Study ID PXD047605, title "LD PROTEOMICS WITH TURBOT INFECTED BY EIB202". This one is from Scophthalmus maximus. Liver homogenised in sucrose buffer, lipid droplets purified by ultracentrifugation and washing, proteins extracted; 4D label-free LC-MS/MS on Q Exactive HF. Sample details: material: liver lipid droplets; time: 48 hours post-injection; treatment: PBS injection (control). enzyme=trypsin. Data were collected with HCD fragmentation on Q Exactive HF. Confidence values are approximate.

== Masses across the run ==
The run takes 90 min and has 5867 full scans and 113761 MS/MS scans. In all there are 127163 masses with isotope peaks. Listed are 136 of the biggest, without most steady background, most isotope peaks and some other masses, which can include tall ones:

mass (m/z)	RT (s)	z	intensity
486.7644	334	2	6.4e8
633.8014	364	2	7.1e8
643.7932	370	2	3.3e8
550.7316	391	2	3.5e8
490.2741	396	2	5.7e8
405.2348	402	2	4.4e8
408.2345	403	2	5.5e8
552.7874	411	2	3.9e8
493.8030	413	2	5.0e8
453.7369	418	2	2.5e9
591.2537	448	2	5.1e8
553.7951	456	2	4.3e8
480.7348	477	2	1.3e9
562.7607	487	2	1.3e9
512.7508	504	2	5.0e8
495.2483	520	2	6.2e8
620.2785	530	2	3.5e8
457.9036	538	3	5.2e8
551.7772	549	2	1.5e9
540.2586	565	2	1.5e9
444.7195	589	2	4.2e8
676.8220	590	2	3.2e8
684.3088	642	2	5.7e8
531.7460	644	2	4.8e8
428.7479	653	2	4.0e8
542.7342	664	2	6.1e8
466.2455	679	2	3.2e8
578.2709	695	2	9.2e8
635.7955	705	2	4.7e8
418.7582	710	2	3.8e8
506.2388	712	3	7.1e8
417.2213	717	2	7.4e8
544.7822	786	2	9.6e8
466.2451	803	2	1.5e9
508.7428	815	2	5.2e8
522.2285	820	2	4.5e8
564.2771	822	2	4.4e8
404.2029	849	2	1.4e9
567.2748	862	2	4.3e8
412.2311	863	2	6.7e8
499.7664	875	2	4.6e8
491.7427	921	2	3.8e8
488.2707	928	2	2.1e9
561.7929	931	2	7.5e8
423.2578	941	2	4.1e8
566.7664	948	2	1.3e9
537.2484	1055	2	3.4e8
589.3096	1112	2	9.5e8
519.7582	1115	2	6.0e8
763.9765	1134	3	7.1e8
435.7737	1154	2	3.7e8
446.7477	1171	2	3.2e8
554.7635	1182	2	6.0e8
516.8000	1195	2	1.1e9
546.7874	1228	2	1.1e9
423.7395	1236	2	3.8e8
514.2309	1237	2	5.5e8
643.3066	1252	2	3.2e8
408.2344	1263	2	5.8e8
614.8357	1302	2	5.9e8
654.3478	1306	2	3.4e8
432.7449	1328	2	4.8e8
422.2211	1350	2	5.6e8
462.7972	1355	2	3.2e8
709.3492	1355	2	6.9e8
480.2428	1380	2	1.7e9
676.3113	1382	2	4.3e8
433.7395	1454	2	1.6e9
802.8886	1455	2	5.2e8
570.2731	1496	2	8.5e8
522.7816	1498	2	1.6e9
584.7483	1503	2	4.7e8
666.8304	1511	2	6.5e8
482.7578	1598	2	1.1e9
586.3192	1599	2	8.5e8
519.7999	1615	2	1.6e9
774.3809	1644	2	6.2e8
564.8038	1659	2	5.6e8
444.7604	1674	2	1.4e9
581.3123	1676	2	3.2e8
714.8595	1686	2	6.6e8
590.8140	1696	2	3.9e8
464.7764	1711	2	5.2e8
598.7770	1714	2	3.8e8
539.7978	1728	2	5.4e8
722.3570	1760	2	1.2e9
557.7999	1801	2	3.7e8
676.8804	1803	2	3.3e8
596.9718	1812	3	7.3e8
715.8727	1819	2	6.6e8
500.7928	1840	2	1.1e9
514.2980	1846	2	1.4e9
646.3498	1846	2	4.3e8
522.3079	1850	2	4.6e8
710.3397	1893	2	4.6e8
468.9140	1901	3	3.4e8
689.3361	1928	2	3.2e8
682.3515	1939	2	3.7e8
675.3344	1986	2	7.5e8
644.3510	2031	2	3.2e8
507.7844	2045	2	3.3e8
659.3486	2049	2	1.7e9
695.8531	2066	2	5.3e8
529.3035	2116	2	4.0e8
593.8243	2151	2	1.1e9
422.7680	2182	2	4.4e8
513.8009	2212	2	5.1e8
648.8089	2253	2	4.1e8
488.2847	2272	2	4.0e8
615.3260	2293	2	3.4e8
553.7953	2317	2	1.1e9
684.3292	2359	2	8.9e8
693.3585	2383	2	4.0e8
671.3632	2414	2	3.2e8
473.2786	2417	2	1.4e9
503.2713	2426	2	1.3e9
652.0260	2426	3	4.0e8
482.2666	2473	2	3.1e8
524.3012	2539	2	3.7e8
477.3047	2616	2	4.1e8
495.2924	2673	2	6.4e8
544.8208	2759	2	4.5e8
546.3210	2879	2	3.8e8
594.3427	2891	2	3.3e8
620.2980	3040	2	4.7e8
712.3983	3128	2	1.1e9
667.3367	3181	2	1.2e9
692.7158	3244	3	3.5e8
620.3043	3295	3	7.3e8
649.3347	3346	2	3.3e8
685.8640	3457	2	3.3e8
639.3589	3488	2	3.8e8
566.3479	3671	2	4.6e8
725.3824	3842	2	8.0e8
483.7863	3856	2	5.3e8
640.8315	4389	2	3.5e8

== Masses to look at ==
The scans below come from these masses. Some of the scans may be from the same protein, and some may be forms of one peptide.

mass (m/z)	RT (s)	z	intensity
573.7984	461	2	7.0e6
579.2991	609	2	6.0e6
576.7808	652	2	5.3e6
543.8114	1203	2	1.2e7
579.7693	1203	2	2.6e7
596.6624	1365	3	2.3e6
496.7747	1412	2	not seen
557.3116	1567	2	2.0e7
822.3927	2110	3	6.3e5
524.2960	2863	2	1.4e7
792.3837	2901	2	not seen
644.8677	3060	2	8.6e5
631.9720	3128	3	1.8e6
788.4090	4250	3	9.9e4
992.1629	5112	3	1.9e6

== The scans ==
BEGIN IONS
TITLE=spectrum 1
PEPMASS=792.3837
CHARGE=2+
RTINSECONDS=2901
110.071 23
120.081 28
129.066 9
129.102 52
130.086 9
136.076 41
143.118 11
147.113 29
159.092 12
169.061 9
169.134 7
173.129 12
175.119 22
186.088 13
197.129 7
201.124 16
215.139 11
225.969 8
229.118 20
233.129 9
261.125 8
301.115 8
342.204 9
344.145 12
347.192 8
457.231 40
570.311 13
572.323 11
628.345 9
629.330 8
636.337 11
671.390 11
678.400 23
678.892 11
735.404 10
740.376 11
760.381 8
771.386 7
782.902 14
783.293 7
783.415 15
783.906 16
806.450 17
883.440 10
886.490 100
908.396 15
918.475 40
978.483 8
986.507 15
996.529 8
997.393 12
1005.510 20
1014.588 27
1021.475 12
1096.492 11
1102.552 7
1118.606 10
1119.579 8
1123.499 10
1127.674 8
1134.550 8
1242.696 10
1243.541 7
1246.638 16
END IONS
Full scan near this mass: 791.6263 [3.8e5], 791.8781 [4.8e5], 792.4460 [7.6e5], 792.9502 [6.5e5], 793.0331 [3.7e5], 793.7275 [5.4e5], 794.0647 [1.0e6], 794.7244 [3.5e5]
Peptide matches: no confident match
A peptide near this m/z would explain some peaks: LDIDLKPVTLEAEK, 2+, precursor 792.45. Ions: 147.11 = y1, 229.12 = b2, 342.20 = b3, 347.19 = y3, 457.23 = b4, 570.31 = b5, 886.49 = y8, 1014.59 = y9, 1127.67 = y10, 1242.70 = y11

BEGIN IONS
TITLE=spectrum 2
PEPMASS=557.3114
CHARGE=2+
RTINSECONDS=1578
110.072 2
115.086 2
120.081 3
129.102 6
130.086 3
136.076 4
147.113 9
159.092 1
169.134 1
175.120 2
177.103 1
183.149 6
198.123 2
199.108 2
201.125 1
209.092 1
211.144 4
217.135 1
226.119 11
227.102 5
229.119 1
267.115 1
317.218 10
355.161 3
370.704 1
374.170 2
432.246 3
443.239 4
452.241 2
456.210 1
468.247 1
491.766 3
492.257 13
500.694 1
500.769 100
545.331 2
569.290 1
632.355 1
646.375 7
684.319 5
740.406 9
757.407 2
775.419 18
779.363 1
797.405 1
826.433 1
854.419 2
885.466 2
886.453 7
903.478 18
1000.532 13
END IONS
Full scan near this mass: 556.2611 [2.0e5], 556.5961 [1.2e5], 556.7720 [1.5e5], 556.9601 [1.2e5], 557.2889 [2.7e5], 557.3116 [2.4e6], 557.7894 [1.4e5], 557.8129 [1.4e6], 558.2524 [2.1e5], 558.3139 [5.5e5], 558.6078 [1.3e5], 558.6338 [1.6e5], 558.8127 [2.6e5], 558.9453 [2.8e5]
Peptide matches: {"IPQETLDGLK": "99%"}
From: Complex I assembly factor ACAD9, mitochondrial (acad9, A0A2U9BHN3)
Interpreted peaks: 129.10 = y1-H2O, 130.09 = y1-NH3, 147.11 = y1, 183.15 = a2, 198.12 = int PQ-CO, 201.13 = int LD-CO, 211.14 = b2, 226.12 = int PQ, 229.12 = int LD, 317.22 = y3, 355.16 = int PQE, 432.25 = y4, 443.24 = y8-H2O(2+), 452.24 = y8(2+), 456.21 = int PQET, 468.25 = b4, 491.77 = y9-H2O(2+), 492.26 = y9-NH3(2+), 500.77 = y9(2+), 545.33 = y5, 569.29 = b5, 646.38 = y6, 684.32 = int PQETLD, 757.41 = y7-H2O, 775.42 = y7, 797.41 = b7, 826.43 = a8, 854.42 = b8, 885.47 = y8-H2O, 886.45 = y8-NH3, 903.48 = y8, 1000.53 = y9

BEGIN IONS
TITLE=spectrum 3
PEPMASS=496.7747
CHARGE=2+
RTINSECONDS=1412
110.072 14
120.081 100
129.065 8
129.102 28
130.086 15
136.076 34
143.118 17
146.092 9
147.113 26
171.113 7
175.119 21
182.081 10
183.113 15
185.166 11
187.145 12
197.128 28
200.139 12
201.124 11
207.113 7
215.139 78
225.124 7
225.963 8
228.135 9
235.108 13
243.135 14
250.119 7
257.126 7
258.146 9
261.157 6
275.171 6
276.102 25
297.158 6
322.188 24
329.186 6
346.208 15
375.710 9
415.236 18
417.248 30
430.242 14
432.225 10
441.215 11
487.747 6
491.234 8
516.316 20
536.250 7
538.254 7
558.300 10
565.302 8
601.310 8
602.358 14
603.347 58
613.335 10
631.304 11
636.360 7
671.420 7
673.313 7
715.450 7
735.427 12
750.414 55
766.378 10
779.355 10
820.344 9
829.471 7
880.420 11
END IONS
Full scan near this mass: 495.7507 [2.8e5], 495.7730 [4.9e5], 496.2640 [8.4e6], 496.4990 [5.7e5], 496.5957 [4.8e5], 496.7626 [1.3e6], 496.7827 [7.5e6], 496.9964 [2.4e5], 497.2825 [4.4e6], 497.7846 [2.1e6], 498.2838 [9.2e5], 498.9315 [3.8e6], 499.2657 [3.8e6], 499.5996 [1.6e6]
Peptide matches: {"EIFSVAAQK": "99%"}
From: UV excision repair protein RAD23 (SMAX5B_013917, A0A2U9CFJ8)
Interpreted peaks: 120.08 = imm F, 129.10 = y1-H2O, 130.09 = y1-NH3, 143.12 = int VA-CO, 147.11 = y1, 171.11 = int VA, 207.11 = int FS-CO, 215.14 = a2, 225.12 = b2-H2O, 235.11 = int FS, 243.14 = b2, 258.15 = y2-NH3, 275.17 = y2, 329.19 = y3-NH3, 346.21 = y3, 375.71 = y7(2+), 417.25 = y4, 516.32 = y5, 558.30 = b5-H2O, 603.35 = y6, 750.41 = y7

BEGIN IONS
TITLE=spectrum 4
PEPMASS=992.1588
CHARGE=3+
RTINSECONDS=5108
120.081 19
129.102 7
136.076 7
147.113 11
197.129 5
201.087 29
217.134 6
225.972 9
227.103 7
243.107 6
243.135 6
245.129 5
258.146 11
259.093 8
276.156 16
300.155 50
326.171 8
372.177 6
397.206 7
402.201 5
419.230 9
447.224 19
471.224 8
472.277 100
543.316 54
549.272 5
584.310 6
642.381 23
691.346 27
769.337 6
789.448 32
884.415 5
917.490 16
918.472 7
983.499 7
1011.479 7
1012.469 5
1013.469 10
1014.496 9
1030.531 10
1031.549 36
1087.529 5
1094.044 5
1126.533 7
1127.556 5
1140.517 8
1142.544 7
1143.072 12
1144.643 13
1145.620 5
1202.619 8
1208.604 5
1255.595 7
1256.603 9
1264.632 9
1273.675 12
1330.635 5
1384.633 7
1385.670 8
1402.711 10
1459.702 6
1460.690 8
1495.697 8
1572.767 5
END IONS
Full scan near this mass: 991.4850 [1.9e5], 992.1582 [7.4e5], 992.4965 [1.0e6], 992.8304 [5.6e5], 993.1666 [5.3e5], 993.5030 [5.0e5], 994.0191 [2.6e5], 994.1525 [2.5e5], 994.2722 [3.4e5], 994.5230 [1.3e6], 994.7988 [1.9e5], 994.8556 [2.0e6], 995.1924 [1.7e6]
Peptide matches: {"AEVFPFPEIGNEELEELNQFVAPVEK": "99%"}
From: Complex I assembly factor ACAD9, mitochondrial (acad9, A0A2U9BHN3)
Interpreted peaks: 120.08 = imm F, 129.10 = y1-H2O, 147.11 = y1, 197.13 = int PV, 201.09 = b2, 217.13 = int FP-CO, 227.10 = int PE, 243.11 = int NQ, 243.14 = int EI, 245.13 = int FP, 258.15 = y2-H2O, 259.09 = int EE, 276.16 = y2, 300.16 = b3, 326.17 = int PVE, 372.18 = int EEL, 397.21 = int PEIG, 419.23 = a4, 447.22 = b4, 471.22 = int PFPE, 472.28 = y4, 543.32 = y5, 584.31 = int PFPEI, 642.38 = y6, 691.35 = b6, 789.45 = y7, 1030.53 = b9, 1031.55 = y9, 1087.53 = b10, 1094.04 = y19(2+), 1144.64 = y10, 1264.63 = y22(2+), 1273.68 = y11, 1330.64 = b12, 1402.71 = y12, 1572.77 = b14

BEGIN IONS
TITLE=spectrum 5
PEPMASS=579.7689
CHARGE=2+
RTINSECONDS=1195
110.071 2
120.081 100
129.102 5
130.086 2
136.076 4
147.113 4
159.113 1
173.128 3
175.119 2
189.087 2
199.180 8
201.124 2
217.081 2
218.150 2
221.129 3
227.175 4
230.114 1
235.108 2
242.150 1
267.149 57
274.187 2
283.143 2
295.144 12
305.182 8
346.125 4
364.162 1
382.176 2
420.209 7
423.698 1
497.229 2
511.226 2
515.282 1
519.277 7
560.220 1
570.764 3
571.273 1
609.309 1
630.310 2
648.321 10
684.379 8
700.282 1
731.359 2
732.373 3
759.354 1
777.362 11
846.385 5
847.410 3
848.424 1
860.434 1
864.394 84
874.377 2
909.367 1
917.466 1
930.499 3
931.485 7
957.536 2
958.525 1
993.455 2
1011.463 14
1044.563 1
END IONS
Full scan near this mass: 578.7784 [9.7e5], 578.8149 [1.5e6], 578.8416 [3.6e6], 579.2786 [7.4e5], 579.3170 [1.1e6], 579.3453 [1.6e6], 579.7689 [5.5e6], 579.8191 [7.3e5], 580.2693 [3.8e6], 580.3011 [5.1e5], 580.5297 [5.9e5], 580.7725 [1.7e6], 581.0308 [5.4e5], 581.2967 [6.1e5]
Peptide matches: {"FFSEEVDSAK": "99%"}
From: Complex I assembly factor ACAD9, mitochondrial (acad9, A0A2U9BHN3)
Interpreted peaks: 120.08 = imm F, 129.10 = y1-H2O, 130.09 = y1-NH3, 147.11 = y1, 189.09 = int SE-CO, 201.12 = y2-NH3, 217.08 = int SE, 218.15 = y2, 235.11 = int FS, 267.15 = a2, 295.14 = b2, 305.18 = y3, 346.13 = int SEE, 364.16 = b3-H2O, 382.18 = b3, 420.21 = y4, 423.70 = y8-H2O(2+), 497.23 = y9-H2O(2+), 519.28 = y5, 570.76 = parent-H2O(2+), 630.31 = y6-H2O, 648.32 = y6, 759.35 = y7-H2O, 777.36 = y7, 846.39 = y8-H2O, 864.39 = y8, 993.46 = y9-H2O, 1011.46 = y9

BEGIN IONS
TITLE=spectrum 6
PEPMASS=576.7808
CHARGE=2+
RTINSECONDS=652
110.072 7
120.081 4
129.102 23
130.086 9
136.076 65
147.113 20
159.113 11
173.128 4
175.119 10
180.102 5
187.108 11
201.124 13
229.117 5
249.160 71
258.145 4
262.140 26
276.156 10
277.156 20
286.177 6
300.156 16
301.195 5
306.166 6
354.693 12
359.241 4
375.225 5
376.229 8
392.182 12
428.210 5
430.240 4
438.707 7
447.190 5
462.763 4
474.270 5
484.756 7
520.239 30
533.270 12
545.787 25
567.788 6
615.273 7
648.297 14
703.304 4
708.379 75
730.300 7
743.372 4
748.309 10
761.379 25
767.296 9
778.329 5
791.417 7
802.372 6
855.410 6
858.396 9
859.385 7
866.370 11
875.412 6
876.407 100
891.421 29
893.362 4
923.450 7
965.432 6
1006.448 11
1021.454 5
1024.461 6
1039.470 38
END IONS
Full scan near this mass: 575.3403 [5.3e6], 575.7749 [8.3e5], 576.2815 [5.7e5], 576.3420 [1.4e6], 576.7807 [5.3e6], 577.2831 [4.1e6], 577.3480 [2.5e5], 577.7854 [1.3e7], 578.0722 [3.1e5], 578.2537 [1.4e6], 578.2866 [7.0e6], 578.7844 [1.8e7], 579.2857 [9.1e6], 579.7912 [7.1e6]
Peptide matches: {"LYDLDRDDK": "99%"}
From: EF-hand domain-containing protein (F2P81_003079, A0A6A4TM76)
Interpreted peaks: 129.10 = y1-H2O, 130.09 = y1-NH3, 136.08 = imm Y, 147.11 = y1, 201.12 = int DL-CO, 229.12 = int DL, 249.16 = a2, 262.14 = y2, 277.16 = b2, 392.18 = b3, 438.71 = y7(2+), 520.24 = y8(2+), 533.27 = y4, 648.30 = y5, 743.37 = y6-H2O, 761.38 = y6, 858.40 = y7-H2O, 859.39 = y7-NH3, 876.41 = y7, 891.42 = b7, 1006.45 = b8, 1021.45 = y8-H2O, 1039.47 = y8

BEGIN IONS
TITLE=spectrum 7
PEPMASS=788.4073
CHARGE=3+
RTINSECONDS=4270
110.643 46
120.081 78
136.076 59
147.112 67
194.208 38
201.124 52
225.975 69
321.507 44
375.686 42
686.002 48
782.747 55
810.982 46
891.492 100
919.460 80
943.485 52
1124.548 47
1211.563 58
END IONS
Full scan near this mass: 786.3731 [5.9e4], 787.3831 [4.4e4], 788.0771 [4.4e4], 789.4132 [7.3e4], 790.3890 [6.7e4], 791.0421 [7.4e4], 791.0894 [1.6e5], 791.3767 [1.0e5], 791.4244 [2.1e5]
Peptide matches: unassigned

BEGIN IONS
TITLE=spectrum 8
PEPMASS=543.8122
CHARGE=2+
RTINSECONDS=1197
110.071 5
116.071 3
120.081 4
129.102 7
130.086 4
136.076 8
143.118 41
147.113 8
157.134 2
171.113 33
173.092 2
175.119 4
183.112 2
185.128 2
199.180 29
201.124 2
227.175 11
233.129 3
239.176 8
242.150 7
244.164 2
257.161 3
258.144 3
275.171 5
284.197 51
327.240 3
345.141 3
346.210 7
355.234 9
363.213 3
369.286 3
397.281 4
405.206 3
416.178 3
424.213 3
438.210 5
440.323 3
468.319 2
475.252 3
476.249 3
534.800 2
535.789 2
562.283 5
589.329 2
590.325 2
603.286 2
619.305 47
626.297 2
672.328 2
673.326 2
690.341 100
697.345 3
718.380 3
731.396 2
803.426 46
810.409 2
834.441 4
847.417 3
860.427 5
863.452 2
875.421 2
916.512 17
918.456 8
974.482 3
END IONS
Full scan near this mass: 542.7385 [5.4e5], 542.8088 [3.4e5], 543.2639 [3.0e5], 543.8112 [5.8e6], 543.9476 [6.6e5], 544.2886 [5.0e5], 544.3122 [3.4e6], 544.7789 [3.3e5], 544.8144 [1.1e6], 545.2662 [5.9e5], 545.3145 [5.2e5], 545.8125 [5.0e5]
Peptide matches: {"GILIAGSEAQK": "99%"}
From: Complex I assembly factor ACAD9, mitochondrial (acad9, A0A2U9BHN3)
Interpreted peaks: 129.10 = y1-H2O, 130.09 = y1-NH3, 143.12 = a2, 147.11 = y1, 157.13 = int IA-CO, 171.11 = b2, 185.13 = int IA, 199.18 = int IL-CO, 227.18 = int IL, 242.15 = int IAG, 257.16 = y2-H2O, 258.14 = y2-NH3, 275.17 = y2, 284.20 = b3, 345.14 = int AGSE, 346.21 = y3, 355.23 = int LIAG, 369.29 = a4, 397.28 = b4, 416.18 = int SEAQ, 440.32 = a5, 468.32 = b5, 475.25 = y4, 562.28 = y5, 619.31 = y6, 672.33 = y7-H2O, 690.34 = y7, 803.43 = y8, 916.51 = y9

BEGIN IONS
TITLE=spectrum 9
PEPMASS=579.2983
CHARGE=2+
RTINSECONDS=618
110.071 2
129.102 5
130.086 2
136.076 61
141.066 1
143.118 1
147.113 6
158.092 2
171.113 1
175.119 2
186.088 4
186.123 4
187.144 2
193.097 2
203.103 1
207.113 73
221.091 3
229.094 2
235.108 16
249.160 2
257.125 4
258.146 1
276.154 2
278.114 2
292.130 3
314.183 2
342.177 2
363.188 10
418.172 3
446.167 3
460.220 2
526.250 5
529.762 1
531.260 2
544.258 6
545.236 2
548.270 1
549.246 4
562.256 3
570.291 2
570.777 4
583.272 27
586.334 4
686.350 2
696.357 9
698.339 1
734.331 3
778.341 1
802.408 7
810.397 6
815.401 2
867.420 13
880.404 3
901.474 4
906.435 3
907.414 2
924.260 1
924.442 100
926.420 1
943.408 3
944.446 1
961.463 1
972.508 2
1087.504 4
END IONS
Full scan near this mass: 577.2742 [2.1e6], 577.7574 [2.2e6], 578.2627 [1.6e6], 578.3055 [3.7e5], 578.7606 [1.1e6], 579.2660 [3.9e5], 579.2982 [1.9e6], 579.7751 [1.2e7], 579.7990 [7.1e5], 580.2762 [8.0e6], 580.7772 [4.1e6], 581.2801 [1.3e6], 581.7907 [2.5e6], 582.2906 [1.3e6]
Peptide matches: {"NAAVSEPLNSR": "50%"}
From: EF-hand domain-containing protein (F2P81_003079, A0A6A4TM76), if the peptide is right
Interpreted peaks: 158.09 = a2, 175.12 = y1, 186.09 = b2, 257.13 = b3, 570.29 = parent-H2O(2+), 586.33 = y5, 802.41 = y7, 901.47 = y8, 972.51 = y9
Probably co-isolated: AYGGNIGYSEK, 2+, precursor 579.78. Ions: 147.11 = y1, 235.11 = b2, 276.15 = y2, 292.13 = b3, 363.19 = y3, 526.25 = y4, 583.27 = y5, 696.36 = y6, 810.40 = y7, 867.42 = y8, 924.44 = y9, 1087.50 = y10

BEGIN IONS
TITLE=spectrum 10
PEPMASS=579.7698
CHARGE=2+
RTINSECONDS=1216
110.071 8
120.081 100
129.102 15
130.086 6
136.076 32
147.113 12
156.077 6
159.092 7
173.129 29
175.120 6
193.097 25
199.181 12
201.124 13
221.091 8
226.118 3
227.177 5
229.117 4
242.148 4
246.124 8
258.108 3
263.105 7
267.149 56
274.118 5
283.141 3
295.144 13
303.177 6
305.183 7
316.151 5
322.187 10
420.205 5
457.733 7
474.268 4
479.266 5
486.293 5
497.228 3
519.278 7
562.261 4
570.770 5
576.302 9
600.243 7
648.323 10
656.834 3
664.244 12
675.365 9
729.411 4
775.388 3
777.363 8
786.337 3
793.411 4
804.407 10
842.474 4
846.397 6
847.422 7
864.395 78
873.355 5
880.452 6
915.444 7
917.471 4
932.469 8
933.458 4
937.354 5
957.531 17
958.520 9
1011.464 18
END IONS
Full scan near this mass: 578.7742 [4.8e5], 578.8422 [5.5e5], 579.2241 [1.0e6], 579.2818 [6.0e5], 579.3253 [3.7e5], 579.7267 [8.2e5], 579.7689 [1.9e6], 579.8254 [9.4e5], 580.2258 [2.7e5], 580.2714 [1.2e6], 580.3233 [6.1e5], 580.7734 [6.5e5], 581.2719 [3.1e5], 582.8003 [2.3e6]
The same precursor as scan 5 and at about the same time. The peaks in common include that scan's y1, y3, y4, y5, y6, y7, y8 and y9.
Peptide matches: {"FFSEEVDSAK": "99%"}
From: Complex I assembly factor ACAD9, mitochondrial (acad9, A0A2U9BHN3)
Interpreted peaks: 120.08 = imm F, 129.10 = y1-H2O, 130.09 = y1-NH3, 147.11 = y1, 201.12 = y2-NH3, 229.12 = int EV, 267.15 = a2, 295.14 = b2, 305.18 = y3, 316.15 = y6-NH3(2+), 420.21 = y4, 497.23 = y9-H2O(2+), 519.28 = y5, 570.77 = parent-H2O(2+), 648.32 = y6, 777.36 = y7, 864.40 = y8, 1011.46 = y9

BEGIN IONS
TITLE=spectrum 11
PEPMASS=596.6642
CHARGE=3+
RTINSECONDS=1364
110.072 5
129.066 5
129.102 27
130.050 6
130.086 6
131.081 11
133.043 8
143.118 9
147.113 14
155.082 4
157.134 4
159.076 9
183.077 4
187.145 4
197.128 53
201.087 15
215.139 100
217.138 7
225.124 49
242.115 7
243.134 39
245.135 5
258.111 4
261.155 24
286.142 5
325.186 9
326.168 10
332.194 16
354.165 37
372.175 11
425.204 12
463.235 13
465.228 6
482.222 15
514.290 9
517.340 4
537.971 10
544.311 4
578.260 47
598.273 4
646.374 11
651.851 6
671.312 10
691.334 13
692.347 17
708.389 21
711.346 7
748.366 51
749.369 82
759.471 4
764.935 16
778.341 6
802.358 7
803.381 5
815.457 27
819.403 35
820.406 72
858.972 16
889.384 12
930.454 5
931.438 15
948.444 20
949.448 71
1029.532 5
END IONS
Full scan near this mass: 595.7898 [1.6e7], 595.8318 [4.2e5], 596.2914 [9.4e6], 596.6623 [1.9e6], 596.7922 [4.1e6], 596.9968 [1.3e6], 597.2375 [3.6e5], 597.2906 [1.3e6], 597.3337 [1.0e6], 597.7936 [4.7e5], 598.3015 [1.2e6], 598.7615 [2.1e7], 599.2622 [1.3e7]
Peptide matches: {"ASTLLREEEIEEIKK": "90%"}
From: EF-hand domain-containing protein (F2P81_003079, A0A6A4TM76)
Interpreted peaks: 129.10 = y1-H2O, 130.09 = y1-NH3, 131.08 = a2, 147.11 = y1, 159.08 = b2, 242.12 = b3-H2O, 517.34 = y4, 646.37 = y5, 651.85 = y10(2+), 692.35 = b12-NH3(2+), 708.39 = y11(2+), 759.47 = y6, 764.94 = y12(2+), 815.46 = y13(2+), 858.97 = y14(2+), 1029.53 = b9
Probably co-isolated: ELEAGIDMANK, 2+, precursor 595.79. Ions: 243.13 = b2, 261.16 = y2, 332.19 = y3, 372.18 = b3, 463.24 = y4, 578.26 = y5, 748.37 = y7, 819.40 = y8, 948.44 = y9

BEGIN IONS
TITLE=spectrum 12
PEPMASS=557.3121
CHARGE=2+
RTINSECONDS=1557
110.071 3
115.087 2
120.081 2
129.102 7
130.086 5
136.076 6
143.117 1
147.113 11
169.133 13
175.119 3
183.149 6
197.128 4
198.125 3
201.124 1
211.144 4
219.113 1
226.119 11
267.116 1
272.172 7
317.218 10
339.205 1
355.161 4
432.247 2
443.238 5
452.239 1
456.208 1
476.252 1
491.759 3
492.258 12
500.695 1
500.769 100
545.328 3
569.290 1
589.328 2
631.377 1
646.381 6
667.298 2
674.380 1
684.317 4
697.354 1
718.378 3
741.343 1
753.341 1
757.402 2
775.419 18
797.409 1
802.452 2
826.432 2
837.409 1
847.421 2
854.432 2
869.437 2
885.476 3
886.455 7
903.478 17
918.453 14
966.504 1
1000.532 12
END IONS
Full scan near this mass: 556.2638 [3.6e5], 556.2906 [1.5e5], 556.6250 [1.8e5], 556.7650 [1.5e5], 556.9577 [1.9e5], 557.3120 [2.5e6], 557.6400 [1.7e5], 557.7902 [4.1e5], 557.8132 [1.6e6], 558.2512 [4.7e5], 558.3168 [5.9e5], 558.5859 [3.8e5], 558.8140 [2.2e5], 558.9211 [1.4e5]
Same precursor as scan 2 and at about the same time. The peaks in common include scan 2's y4, y5, y6, y7, y8, y8(2+), y9 and y9(2+).
Peptide matches: {"IPQETLDGLK": "99%"}
From: Complex I assembly factor ACAD9, mitochondrial (acad9, A0A2U9BHN3)
Interpreted peaks: 129.10 = y1-H2O, 130.09 = y1-NH3, 147.11 = y1, 183.15 = a2, 198.13 = int PQ-CO, 211.14 = b2, 226.12 = int PQ, 317.22 = y3, 339.21 = b3, 355.16 = int PQE, 432.25 = y4, 443.24 = y8-H2O(2+), 452.24 = y8(2+), 456.21 = int PQET, 491.76 = y9-H2O(2+), 492.26 = y9-NH3(2+), 500.77 = y9(2+), 545.33 = y5, 569.29 = b5, 646.38 = y6, 684.32 = int PQETLD, 757.40 = y7-H2O, 775.42 = y7, 797.41 = b7, 826.43 = a8, 837.41 = b8-NH3, 854.43 = b8, 885.48 = y8-H2O, 886.46 = y8-NH3, 903.48 = y8, 1000.53 = y9

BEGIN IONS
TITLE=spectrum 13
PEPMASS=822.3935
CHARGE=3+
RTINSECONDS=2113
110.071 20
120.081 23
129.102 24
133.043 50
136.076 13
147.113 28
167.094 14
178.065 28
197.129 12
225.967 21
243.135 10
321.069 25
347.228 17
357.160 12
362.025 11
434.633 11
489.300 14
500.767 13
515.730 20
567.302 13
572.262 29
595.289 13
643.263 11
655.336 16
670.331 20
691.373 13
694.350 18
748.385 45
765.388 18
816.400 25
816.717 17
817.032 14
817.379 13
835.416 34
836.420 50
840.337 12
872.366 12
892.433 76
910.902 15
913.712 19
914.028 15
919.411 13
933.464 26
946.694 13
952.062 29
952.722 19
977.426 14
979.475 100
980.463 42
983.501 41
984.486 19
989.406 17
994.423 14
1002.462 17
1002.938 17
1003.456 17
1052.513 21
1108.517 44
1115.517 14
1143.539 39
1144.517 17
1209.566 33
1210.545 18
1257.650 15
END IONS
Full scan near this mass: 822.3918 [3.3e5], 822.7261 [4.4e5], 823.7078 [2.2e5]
Peptide matches: {"LASGEHVAAFC(+57.02)LTESGSGSDAASIK": "99%"}
From: Complex I assembly factor ACAD9, mitochondrial (acad9, A0A2U9BHN3)
Interpreted peaks: 110.07 = imm H, 120.08 = imm F, 129.10 = y1-H2O, 133.04 = imm C(cam), 147.11 = y1, 347.23 = y3, 489.30 = y5, 572.26 = b11(2+), 595.29 = b6, 670.33 = b13-H2O(2+), 691.37 = y7, 694.35 = b7, 748.39 = y8, 765.39 = b8, 816.40 = parent-H2O(3+), 816.72 = parent-NH3(3+), 835.42 = y9, 836.42 = b9, 892.43 = y10, 979.48 = y11, 983.50 = b10, 1108.52 = y12, 1143.54 = b11, 1209.57 = y13

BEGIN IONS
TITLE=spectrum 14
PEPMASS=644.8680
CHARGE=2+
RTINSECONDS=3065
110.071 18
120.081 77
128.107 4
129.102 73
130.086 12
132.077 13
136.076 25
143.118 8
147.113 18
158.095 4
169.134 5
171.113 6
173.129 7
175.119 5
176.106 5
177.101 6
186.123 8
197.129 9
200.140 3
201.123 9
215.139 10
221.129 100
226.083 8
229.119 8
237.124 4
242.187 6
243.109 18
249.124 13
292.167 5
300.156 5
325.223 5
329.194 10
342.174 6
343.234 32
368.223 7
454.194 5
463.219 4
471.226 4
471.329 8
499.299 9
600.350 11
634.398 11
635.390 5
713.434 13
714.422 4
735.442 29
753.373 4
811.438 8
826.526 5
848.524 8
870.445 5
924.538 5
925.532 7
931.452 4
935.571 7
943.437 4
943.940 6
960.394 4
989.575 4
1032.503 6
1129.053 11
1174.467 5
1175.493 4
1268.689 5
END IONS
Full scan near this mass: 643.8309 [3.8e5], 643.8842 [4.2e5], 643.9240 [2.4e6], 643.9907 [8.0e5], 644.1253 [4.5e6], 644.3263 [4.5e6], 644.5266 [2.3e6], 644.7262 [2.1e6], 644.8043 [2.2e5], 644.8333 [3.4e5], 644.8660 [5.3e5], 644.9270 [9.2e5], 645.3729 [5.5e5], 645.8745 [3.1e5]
Peptide matches: {"AVEYLLTGIPGR": "90%"}
From: UV excision repair protein RAD23 (SMAX5B_013917, A0A2U9CFJ8)
Interpreted peaks: 136.08 = imm Y, 143.12 = a2, 158.10 = y1-NH3, 171.11 = b2, 175.12 = y1, 292.17 = y6-NH3(2+), 300.16 = b3, 329.19 = y3, 463.22 = b4, 499.30 = y5, 600.35 = y6, 713.43 = y7, 989.58 = y9

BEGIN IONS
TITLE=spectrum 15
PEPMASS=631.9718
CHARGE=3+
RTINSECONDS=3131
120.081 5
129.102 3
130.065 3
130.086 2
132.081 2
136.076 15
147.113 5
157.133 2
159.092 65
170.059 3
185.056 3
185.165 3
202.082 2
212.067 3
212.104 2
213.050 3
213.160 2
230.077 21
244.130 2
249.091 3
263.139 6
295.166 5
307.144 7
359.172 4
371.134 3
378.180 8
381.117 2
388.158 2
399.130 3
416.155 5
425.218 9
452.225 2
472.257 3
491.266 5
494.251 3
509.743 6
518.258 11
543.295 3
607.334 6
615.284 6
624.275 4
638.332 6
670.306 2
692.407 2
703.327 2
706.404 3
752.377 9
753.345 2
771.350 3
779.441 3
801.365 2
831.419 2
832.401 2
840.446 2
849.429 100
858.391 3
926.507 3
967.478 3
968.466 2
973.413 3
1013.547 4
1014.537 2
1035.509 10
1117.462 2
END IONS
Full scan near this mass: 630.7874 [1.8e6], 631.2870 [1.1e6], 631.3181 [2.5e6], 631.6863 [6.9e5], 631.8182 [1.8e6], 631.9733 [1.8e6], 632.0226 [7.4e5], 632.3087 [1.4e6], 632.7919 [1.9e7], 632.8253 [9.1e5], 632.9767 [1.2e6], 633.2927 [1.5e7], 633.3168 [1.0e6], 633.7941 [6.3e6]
Peptide matches: {"HWAVIVAGSN(+0.98)GWYNYR": "90%"}
From: EF-hand domain-containing protein (F2P81_003079, A0A6A4TM76)
Interpreted peaks: 136.08 = imm Y, 159.09 = imm W, 295.17 = b5-H2O(2+), 452.23 = y3, 494.25 = b4, 607.33 = b5, 615.28 = y4, 706.40 = b6, 801.37 = y5, 858.39 = y6, 973.41 = y7, 1117.46 = y9

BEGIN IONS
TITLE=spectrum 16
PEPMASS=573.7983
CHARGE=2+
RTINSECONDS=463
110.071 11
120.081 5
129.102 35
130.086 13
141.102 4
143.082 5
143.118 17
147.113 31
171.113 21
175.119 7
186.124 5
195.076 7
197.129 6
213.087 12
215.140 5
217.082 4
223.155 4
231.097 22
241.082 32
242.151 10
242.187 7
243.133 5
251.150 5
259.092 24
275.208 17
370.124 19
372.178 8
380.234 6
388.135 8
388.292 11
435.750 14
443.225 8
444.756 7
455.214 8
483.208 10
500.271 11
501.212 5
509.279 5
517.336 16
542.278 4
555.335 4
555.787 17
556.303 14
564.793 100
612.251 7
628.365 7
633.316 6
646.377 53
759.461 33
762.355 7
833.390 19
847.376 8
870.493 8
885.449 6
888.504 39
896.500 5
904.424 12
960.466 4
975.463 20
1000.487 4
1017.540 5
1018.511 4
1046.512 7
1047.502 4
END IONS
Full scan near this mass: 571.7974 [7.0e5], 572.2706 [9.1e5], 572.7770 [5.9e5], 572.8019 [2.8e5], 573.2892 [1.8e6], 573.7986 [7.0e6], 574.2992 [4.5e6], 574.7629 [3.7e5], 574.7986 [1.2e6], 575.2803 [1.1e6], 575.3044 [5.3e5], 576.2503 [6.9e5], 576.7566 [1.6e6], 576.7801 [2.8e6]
Against scan 11, the neutral mass is about 641.39 Da lighter. Shared peaks include that scan's y1, y4, y5 and y6. Moved by the same mass: that scan's b9 to 388.14 (b3 here).
Peptide matches: {"EEEIEEIKK": "99%"}
From: EF-hand domain-containing protein (F2P81_003079, A0A6A4TM76)
Interpreted peaks: 129.10 = y1-H2O, 130.09 = y1-NH3, 147.11 = y1, 215.14 = int EI-CO, 231.10 = a2, 241.08 = b2-H2O, 242.19 = int IK, 243.13 = int EI, 259.09 = b2, 275.21 = y2, 370.12 = b3-H2O, 372.18 = int EEI, 380.23 = y6(2+), 388.14 = b3, 388.29 = y3, 435.75 = y7-H2O(2+), 444.76 = y7(2+), 483.21 = b4-H2O, 500.27 = y8-H2O(2+), 509.28 = y8(2+), 517.34 = y4, 564.79 = parent-H2O(2+), 612.25 = b5-H2O, 628.37 = y5-H2O, 646.38 = y5, 759.46 = y6, 870.49 = y7-H2O, 888.50 = y7, 1000.49 = b8, 1017.54 = y8
Probably co-isolated: VAAAAEEEVEK, 2+, precursor 573.29. Ions: 171.11 = b2, 242.15 = b3, 762.36 = y6, 833.39 = y7, 904.42 = y8, 975.46 = y9

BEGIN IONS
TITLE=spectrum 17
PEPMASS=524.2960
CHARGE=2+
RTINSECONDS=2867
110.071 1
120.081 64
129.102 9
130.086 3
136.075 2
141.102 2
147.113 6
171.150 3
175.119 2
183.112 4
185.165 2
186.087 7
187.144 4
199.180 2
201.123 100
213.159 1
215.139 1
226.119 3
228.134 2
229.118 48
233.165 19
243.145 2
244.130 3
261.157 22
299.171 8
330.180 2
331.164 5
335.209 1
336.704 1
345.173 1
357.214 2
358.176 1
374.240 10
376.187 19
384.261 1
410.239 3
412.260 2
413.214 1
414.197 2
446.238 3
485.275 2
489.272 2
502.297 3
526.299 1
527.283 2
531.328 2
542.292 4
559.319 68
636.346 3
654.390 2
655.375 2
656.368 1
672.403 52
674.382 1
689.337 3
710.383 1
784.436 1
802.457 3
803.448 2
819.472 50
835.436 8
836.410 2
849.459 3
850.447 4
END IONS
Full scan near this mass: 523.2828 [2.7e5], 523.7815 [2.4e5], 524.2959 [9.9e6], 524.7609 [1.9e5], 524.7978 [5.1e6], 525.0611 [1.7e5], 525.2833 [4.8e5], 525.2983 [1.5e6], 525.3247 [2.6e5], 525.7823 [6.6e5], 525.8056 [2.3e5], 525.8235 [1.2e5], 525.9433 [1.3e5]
Peptide matches: {"DLFLGQLNK": "99%"}
From: Complex I assembly factor ACAD9, mitochondrial (acad9, A0A2U9BHN3)
Interpreted peaks: 120.08 = imm F, 129.10 = y1-H2O, 130.09 = y1-NH3, 147.11 = y1, 186.09 = int GQ, 201.12 = a2, 228.13 = int LN, 229.12 = b2, 243.15 = y2-H2O, 244.13 = y2-NH3, 261.16 = y2, 299.17 = int LGQ, 336.70 = y6(2+), 357.21 = y3-NH3, 358.18 = b3-H2O, 374.24 = y3, 376.19 = b3, 410.24 = y7(2+), 413.21 = int GQLN, 446.24 = int FLGQ, 485.28 = y4-NH3, 489.27 = b4, 502.30 = y4, 542.29 = y5-NH3, 559.32 = y5, 655.38 = y6-NH3, 672.40 = y6, 819.47 = y7

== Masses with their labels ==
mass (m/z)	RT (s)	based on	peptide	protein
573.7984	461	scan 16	EEEIEEIKK	EF-hand domain-containing protein (A0A6A4TM76)
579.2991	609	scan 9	NAAVSEPLNSR (only a guess)	EF-hand domain-containing protein (A0A6A4TM76), if the peptide is right
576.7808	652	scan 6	LYDLDRDDK	EF-hand domain-containing protein (A0A6A4TM76)
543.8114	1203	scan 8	GILIAGSEAQK	acad9
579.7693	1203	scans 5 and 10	FFSEEVDSAK	acad9
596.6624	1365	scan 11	ASTLLREEEIEEIKK	EF-hand domain-containing protein (A0A6A4TM76)
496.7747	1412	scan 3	EIFSVAAQK	UV excision repair protein RAD23 (A0A2U9CFJ8)
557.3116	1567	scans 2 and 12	IPQETLDGLK	acad9
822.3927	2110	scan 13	LASGEHVAAFC(+57.02)LTESGSGSDAASIK	acad9
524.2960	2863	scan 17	DLFLGQLNK	acad9
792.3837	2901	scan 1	unknown	-
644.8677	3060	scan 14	AVEYLLTGIPGR	UV excision repair protein RAD23 (A0A2U9CFJ8)
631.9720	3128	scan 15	HWAVIVAGSN(+0.98)GWYNYR	EF-hand domain-containing protein (A0A6A4TM76)
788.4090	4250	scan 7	unknown	-
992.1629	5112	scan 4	AEVFPFPEIGNEELEELNQFVAPVEK	acad9

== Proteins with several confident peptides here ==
- Scans 2, 4, 5, 8, 10, 12, 13 and 17: 6 peptides of Complex I assembly factor ACAD9, mitochondrial (acad9, A0A2U9BHN3). These scans cover residues 52-96, 103-112, 162-172 and 179-203 of its 630 residues.
- Scans 3 and 14: 2 peptides of UV excision repair protein RAD23 (SMAX5B_013917, A0A2U9CFJ8). These scans cover residues 37-45 and 214-225 of its 407 residues.
- Scans 6, 11, 15 and 16: 4 peptides of EF-hand domain-containing protein (F2P81_003079, A0A6A4TM76). These scans cover residues 30-45, 410-424 and 526-534 of its 600 residues. Scan 9 may belong here too.